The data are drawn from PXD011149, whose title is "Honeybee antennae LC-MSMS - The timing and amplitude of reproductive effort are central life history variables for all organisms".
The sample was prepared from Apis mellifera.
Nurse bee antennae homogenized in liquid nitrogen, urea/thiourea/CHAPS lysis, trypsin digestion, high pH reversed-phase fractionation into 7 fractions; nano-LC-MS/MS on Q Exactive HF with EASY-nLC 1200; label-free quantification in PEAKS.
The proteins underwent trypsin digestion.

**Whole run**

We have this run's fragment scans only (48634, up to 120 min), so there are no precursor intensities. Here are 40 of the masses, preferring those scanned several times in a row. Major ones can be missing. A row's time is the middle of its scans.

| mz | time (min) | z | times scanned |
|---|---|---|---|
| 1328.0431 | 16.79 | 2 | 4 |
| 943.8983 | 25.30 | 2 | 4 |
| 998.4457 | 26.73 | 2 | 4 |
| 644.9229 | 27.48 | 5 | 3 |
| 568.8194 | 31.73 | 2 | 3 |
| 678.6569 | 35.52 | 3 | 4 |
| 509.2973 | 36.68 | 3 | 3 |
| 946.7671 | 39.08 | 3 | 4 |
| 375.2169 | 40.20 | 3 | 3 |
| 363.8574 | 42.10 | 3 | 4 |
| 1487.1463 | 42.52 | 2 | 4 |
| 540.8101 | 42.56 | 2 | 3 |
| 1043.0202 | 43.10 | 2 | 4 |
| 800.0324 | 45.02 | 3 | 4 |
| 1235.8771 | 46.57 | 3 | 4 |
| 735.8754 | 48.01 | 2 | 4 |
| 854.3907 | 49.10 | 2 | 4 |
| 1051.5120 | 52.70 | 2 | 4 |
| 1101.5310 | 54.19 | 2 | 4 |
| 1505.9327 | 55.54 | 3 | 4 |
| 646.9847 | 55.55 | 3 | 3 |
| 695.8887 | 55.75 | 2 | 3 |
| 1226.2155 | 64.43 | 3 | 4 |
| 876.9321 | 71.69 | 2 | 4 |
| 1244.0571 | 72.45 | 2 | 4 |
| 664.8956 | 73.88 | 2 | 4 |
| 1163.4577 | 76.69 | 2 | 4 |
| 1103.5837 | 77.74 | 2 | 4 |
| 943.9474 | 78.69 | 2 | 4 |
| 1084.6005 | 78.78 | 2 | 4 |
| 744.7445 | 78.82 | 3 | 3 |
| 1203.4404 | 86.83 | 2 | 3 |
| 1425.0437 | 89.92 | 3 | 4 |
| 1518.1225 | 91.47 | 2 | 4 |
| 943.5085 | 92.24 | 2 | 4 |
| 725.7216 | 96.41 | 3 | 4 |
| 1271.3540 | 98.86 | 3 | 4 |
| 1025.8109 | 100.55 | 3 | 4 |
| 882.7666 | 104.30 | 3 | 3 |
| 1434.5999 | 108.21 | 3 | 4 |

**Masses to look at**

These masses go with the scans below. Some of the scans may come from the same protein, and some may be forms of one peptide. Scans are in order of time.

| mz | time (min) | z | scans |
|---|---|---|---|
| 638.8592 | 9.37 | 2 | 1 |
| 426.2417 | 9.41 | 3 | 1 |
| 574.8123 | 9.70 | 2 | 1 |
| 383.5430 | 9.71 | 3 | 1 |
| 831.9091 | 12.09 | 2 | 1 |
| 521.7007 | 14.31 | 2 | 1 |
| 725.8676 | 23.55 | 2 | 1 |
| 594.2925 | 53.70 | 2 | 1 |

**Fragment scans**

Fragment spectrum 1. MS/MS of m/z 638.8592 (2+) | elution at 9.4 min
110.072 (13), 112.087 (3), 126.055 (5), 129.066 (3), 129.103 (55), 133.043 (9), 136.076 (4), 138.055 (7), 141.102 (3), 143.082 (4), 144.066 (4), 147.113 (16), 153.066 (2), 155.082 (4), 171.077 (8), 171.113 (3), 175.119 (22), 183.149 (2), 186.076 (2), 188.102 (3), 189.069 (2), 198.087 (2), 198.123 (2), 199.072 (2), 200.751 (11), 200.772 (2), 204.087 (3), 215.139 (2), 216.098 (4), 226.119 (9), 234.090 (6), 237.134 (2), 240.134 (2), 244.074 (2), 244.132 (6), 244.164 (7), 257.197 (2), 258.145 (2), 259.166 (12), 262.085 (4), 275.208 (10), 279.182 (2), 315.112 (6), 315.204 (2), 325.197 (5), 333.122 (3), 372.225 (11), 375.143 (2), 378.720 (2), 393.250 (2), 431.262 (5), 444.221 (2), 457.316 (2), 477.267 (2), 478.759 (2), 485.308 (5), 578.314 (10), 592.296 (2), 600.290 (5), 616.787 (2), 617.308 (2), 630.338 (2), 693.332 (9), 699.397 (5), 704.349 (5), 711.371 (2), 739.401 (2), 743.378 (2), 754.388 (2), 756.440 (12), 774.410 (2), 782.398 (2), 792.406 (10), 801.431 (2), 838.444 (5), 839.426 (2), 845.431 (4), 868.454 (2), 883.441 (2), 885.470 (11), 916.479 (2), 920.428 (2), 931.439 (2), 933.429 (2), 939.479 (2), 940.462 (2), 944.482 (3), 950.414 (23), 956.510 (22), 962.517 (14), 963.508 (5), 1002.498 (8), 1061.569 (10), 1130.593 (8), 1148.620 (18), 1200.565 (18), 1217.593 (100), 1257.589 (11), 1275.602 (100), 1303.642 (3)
Interpretation: KSVGIVDTSDKK
P(correct): 99%
Fragment matches:
- 129.103: y1-H2O
- 1148.620: y11
- 147.113: y1
- 962.517: y9
- 372.225: b4
- 275.208: y2
- 578.314: y5
- 1061.569: y10
- 792.406: y7
- 693.332: y6
- 1002.498: b10
- 1130.593: b11
- 699.397: b7
- 485.308: b5
- 774.410: y7-H2O
- 198.123: b2-H2O
- 257.197: y2-H2O
- 457.316: a5
- 630.338: precursor-NH3^2
- 315.204: b3
- 477.267: y4

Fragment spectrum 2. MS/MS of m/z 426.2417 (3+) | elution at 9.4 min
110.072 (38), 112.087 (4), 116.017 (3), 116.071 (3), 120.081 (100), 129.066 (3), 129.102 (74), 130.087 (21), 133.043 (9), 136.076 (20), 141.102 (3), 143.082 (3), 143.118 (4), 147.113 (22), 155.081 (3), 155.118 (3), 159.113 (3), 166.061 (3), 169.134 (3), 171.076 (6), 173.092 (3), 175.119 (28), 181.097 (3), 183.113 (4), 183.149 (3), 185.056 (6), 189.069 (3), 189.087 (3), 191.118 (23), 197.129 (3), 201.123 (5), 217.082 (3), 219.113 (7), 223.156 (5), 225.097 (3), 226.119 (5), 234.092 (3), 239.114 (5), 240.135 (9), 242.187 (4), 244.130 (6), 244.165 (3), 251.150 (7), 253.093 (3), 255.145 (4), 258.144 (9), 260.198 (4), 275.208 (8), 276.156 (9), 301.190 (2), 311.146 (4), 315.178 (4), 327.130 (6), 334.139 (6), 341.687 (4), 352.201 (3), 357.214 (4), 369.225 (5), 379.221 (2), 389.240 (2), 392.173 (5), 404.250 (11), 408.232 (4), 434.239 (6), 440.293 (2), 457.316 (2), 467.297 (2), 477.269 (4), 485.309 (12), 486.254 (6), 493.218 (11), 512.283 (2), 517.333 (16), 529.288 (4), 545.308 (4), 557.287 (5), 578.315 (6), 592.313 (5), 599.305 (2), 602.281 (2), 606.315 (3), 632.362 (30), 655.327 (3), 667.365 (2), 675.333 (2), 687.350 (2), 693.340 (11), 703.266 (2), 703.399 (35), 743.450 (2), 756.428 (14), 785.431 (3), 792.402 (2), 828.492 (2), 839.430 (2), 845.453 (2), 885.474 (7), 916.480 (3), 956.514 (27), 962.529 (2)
Same neutral mass as scan 1, at another charge and at about the same time. Shared peaks include scan 1's b5, y1, y2, y4, y5, y6 and y7.
Interpretation: KSVGIVDTSDKK
P(correct): 90%
Fragment matches:
- 129.102: y1-H2O
- 147.113: y1
- 130.087: y1-NH3
- 485.309: b5
- 693.340: y6
- 275.208: y2
- 578.315: y5
- 557.287: b11-NH3^2
- 477.269: y4
- 792.402: y7
- 457.316: a5
- 467.297: b5-H2O
- 675.333: y6-H2O

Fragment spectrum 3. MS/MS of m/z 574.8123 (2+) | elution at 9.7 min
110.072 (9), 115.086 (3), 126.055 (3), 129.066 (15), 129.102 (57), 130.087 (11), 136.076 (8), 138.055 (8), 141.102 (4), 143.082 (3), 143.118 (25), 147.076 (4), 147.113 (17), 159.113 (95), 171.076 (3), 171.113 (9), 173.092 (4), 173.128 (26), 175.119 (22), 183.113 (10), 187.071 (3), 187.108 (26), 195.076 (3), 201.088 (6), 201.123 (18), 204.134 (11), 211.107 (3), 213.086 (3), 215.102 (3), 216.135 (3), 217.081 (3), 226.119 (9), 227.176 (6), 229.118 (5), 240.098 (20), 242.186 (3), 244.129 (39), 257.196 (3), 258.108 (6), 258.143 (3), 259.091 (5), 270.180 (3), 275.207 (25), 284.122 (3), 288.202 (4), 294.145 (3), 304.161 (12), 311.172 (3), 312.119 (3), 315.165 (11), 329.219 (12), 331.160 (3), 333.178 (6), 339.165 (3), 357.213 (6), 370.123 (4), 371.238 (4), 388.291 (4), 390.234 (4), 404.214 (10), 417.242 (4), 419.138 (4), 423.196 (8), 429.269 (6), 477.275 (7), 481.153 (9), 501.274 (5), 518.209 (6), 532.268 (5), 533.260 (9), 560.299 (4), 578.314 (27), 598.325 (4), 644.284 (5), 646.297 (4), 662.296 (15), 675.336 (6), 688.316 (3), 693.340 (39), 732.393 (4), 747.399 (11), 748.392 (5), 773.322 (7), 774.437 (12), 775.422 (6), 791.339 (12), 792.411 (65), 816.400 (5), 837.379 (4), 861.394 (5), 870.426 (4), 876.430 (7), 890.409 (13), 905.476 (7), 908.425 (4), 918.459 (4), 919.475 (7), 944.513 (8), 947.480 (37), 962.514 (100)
Against scan 2, the neutral mass is about 128.09 Da lighter. Recurring here: that scan's y1, y2, y5, y6 and y7. Moved by the same mass: that scan's b5 to 357.213 (b4 here).
Interpretation: SVGIVDTSDKK
P(correct): 99%
Fragment matches:
- 962.514: y9
- 159.113: a2
- 792.411: y7
- 129.102: y1-H2O
- 693.340: y6
- 244.129: b3
- 578.314: y5
- 187.108: b2
- 143.118: int. GI-CO
- 275.207: y2
- 147.113: y1
- 329.219: a4
- 130.087: y1-NH3
- 226.119: b3-H2O
- 171.113: int. GI
- 944.513: y9-H2O
- 357.213: b4
- 675.336: y6-H2O
- 390.234: y3
- 419.138: int. DTSD
- 560.299: y5-H2O
- 215.102: int. VD
- 216.135: a3
- 257.196: y2-H2O
- 217.081: int. DT
- 331.160: int. SDK
- 270.180: int. VGI
Probable co-eluting peptide: EQVEEEAEGK, 2+, precursor 574.26. Ions: y2 204.134, b2 258.108, y3 333.178, y4 404.214, y5 533.260, y6 662.296, y7 791.339, y8 890.409

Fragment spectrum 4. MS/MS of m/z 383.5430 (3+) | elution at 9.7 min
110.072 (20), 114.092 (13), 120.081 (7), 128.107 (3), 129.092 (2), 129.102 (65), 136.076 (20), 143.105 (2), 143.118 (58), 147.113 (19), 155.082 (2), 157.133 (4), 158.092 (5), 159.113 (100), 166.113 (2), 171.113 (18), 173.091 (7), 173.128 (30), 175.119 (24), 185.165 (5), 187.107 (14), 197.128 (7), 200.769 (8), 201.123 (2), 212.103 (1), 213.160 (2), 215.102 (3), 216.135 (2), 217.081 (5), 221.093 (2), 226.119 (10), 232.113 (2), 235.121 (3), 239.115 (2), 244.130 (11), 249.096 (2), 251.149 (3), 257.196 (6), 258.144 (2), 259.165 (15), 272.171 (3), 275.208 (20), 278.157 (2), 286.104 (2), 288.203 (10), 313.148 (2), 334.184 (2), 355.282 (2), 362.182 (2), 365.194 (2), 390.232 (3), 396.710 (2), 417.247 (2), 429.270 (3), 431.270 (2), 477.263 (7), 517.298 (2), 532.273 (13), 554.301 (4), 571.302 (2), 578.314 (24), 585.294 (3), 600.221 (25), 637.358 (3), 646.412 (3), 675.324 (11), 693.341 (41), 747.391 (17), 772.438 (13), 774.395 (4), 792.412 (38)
Same neutral mass as scan 3, at another charge and at about the same time. The peaks in common include that scan's b2, b3, y1, y2, y3, y5, y6 and y7.
Interpretation: SVGIVDTSDKK
P(correct): 99%
Fragment matches:
- 159.113: a2
- 129.102: y1-H2O
- 693.341: y6
- 792.412: y7
- 578.314: y5
- 275.208: y2
- 147.113: y1
- 187.107: b2
- 675.324: y6-H2O
- 244.130: b3
- 226.119: b3-H2O
- 477.263: y4
- 257.196: y2-H2O
- 774.395: y7-H2O
- 390.232: y3
- 571.302: b6
- 396.710: y7^2
- 216.135: a3

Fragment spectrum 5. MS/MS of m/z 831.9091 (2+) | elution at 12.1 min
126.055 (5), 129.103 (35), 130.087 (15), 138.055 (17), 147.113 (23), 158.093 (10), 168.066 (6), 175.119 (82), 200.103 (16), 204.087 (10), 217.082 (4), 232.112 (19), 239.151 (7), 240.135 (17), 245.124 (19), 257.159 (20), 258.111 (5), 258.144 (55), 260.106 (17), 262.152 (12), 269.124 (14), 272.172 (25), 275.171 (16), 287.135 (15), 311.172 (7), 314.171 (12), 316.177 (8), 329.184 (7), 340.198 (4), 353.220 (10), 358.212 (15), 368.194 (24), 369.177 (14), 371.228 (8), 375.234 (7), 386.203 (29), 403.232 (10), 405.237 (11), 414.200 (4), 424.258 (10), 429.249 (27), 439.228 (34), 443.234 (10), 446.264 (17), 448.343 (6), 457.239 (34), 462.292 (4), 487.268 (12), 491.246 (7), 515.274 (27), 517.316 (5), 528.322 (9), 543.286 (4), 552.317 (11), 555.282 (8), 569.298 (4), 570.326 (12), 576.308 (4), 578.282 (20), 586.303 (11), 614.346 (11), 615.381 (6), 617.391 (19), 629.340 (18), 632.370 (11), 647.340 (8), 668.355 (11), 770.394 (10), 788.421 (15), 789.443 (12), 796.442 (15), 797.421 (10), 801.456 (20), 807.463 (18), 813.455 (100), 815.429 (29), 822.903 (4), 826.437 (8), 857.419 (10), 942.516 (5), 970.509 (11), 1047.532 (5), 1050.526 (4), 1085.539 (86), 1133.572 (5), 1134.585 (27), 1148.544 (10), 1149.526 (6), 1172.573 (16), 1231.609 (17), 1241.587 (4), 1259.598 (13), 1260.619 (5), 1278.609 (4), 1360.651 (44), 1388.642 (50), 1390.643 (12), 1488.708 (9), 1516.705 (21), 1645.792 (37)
Interpretation: C[Carbamidomethyl]VVRPGTSLDSSEQK
P(correct): 99%
Fragment matches:
- 1085.539: b10
- 258.144: y2-NH3
- 1388.642: b13
- 1360.651: a13
- 129.103: y1-H2O
- 386.203: y3-H2O
- 515.274: b4
- 147.113: y1
- 1516.705: b14
- 257.159: y2-H2O
- 578.282: y5
- 232.112: a2
- 260.106: b2
- 1231.609: a12
- 1172.573: b11
- 275.171: y2
- 130.087: y1-NH3
- 1259.598: b12
- 970.509: b9
- 770.394: b7
- 857.419: b8
- 1148.544: y11
- 1488.708: a14
- 491.246: y4
- 942.516: a9
- 822.903: precursor-H2O^2
- 1241.587: b12-H2O

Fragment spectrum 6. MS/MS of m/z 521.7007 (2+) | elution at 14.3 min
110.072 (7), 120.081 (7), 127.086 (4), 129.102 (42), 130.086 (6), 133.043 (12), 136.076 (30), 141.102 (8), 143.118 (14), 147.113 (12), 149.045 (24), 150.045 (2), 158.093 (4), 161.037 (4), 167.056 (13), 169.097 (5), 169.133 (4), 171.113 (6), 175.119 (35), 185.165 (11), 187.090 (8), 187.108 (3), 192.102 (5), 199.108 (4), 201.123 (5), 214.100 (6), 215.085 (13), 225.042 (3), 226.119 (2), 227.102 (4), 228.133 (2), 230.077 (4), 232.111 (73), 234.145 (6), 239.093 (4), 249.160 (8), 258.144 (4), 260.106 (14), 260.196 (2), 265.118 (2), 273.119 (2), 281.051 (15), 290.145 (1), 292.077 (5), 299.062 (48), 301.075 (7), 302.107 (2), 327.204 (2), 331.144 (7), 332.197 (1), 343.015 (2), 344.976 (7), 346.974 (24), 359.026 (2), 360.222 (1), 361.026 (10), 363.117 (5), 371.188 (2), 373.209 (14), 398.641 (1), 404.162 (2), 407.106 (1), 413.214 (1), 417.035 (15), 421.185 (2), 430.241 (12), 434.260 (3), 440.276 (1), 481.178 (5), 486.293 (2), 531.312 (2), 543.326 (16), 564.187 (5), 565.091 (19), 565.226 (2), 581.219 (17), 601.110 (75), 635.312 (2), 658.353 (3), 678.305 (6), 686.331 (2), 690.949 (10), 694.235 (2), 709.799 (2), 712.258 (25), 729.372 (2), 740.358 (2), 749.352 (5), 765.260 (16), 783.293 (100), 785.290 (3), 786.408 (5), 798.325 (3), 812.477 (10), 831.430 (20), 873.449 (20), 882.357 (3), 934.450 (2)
Interpretation: C[Carbamidomethyl]VAMC[Carbamidomethyl]MDR
P(correct): 99%
Fragment matches:
- 783.293: y6
- 232.111: a2
- 175.119: y1
- 712.258: y5
- 581.219: y4
- 260.106: b2
- 133.043: a1
- 331.144: b3
- 564.187: y4-NH3
- 363.117: int. AMC[Carbamidomethyl]
- 158.093: y1-NH3
- 882.357: y7
- 694.235: y5-H2O
- 421.185: y3
- 404.162: y3-NH3
- 273.119: y2-NH3
- 407.106: int. C[Carbamidomethyl]MD
- 290.145: y2
Probable co-eluting peptide: AVSGADLPSAR, 2+, precursor 522.28. Ions: b2 171.113, b3 258.144, y4 430.241, y5 543.326, y6 658.353, y8 786.408

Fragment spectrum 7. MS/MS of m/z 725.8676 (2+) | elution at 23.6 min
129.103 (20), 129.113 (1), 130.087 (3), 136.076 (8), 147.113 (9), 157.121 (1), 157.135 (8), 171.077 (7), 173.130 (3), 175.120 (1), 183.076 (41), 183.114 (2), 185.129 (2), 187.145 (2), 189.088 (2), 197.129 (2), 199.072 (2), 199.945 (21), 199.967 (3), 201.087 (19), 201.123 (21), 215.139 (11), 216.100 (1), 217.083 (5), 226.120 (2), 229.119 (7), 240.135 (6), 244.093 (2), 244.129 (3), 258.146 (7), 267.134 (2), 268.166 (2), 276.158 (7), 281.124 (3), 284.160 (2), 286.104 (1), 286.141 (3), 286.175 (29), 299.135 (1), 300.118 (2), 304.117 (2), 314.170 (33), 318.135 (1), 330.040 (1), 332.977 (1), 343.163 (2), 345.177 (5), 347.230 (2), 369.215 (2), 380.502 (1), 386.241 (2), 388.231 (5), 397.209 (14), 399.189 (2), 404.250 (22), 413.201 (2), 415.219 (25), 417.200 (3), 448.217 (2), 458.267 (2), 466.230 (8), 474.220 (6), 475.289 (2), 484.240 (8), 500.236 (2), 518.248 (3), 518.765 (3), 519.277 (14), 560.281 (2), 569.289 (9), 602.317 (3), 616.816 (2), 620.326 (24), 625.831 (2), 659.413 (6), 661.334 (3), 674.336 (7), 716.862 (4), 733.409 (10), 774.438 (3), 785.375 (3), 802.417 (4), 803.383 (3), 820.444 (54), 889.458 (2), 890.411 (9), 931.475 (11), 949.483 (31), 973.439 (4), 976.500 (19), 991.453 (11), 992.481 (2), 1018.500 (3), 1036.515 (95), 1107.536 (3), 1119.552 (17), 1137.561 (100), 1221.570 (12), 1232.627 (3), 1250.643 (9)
Interpretation: [Acetyl]-SALTSESLTDKEK
P(correct): 99%
Fragment matches:
- 1137.561: y10
- 1036.515: y9
- 820.444: y7
- 183.076: b2-H2O
- 314.170: b3
- 949.483: y8
- 286.175: a3
- 415.219: b4
- 620.326: y5
- 404.250: y3
- 201.123: int. SL
- 129.103: y1-H2O
- 201.087: b2
- 1119.552: y10-H2O
- 519.277: y4
- 397.209: b4-H2O
- 215.139: int. LT
- 931.475: y8-H2O
- 733.409: y6
- 147.113: y1
- 1250.643: y11
- 569.289: y10^2
- 484.240: b5-H2O
- 157.135: int. AL-CO
- 276.158: y2
- 258.146: y2-H2O
- 171.077: int. TS-H2O
- 474.220: int. TDKE
- 345.177: int. TDK
- 217.083: int. SE
- 716.862: precursor-H2O^2
- 1018.500: y9-H2O
- 1232.627: y11-H2O
- 417.200: int. SESL
- 602.317: y5-H2O
- 518.765: y9^2
- 130.087: y1-NH3
- 244.129: int. DK
- 173.130: int. SL-CO
- 189.088: int. TS
- 187.145: int. LT-CO
- 625.831: y11^2
- 197.129: int. LT-H2O
- 616.816: y11-H2O^2
- 199.072: int. SE-H2O
- 386.241: y3-H2O
- 183.114: int. SL-H2O
- 560.281: y10-H2O^2
- 185.129: int. AL

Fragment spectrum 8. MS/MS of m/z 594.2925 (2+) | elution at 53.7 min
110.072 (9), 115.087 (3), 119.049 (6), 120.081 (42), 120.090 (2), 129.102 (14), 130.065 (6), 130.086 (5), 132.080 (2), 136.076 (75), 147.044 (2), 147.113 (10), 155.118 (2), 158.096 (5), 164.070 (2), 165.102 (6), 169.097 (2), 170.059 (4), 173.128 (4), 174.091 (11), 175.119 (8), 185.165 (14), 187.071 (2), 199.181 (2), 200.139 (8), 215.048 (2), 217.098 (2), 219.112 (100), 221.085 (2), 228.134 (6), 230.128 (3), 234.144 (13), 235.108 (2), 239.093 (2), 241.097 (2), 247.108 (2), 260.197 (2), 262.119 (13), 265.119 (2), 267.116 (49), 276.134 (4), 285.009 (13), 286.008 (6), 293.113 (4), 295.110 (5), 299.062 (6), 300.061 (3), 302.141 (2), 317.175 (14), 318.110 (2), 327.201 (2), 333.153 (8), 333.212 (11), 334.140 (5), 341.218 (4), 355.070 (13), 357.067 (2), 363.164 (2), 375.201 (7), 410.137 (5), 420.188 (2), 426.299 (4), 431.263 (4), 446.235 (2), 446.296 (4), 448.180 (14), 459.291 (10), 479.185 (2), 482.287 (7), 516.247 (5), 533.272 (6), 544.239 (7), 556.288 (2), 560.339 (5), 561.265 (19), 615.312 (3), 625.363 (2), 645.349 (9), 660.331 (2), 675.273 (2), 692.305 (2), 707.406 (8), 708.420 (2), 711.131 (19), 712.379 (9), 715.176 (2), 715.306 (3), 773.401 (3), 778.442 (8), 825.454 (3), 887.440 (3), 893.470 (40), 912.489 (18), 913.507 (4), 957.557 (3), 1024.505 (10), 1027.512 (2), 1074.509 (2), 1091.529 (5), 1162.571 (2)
Interpretation: YMDAFNLVSK
P(correct): 99%
Fragment matches:
- 136.076: imm Y
- 267.116: a2
- 120.081: imm F
- 893.470: y8
- 448.180: int. DAFN
- 129.102: y1-H2O
- 234.144: y2
- 333.212: y3
- 147.113: y1
- 1024.505: y9
- 778.442: y7
- 707.406: y6
- 333.153: int. AFN
- 375.201: int. FNL
- 334.140: int. DAF
- 560.339: y5
- 410.137: b3
- 295.110: b2
- 130.086: y1-NH3
- 446.296: y4
- 318.110: int. MDA
- 327.201: int. NLV
- 446.235: int. AFNL
Probable co-eluting peptide: WAYEAAGFNQYGLHR, 3+, precursor 594.95. Ions: y1 175.119, y5 645.349, b6 692.305, y6 773.401, y7 887.440, y9 1091.529, y10 1162.571

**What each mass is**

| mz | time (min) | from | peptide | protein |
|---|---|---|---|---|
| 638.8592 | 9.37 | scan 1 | KSVGIVDTSDKK | Large ribosomal subunit protein eL28 (A0A7M7ILV3) |
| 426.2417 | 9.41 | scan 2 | KSVGIVDTSDKK | Large ribosomal subunit protein eL28 (A0A7M7ILV3) |
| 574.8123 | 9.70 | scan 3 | SVGIVDTSDKK | Large ribosomal subunit protein eL28 (A0A7M7ILV3) |
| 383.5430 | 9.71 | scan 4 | SVGIVDTSDKK | Large ribosomal subunit protein eL28 (A0A7M7ILV3) |
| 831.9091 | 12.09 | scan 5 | C[Carbamidomethyl]VVRPGTSLDSSEQK | Mitochondrial import inner membrane translocase subunit (A0A7M7FZM2) |
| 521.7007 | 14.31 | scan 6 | C[Carbamidomethyl]VAMC[Carbamidomethyl]MDR | Mitochondrial import inner membrane translocase subunit (A0A7M7FZM2) |
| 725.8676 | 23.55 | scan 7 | [Acetyl]-SALTSESLTDKEK | Mitochondrial import inner membrane translocase subunit (A0A7M7FZM2) |
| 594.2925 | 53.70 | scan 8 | YMDAFNLVSK | Mitochondrial import inner membrane translocase subunit (A0A7M7FZM2) |

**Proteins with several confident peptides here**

- Scans 1, 2, 3 and 4: 2 peptides of Large ribosomal subunit protein eL28 (552774, A0A7M7ILV3). These scans cover residues 49-60 of its 138 residues.
- Scans 5, 6, 7 and 8: 4 peptides of Mitochondrial import inner membrane translocase subunit (725705, A0A7M7FZM2). These scans cover residues 2-14 and 45-77 of its 90 residues.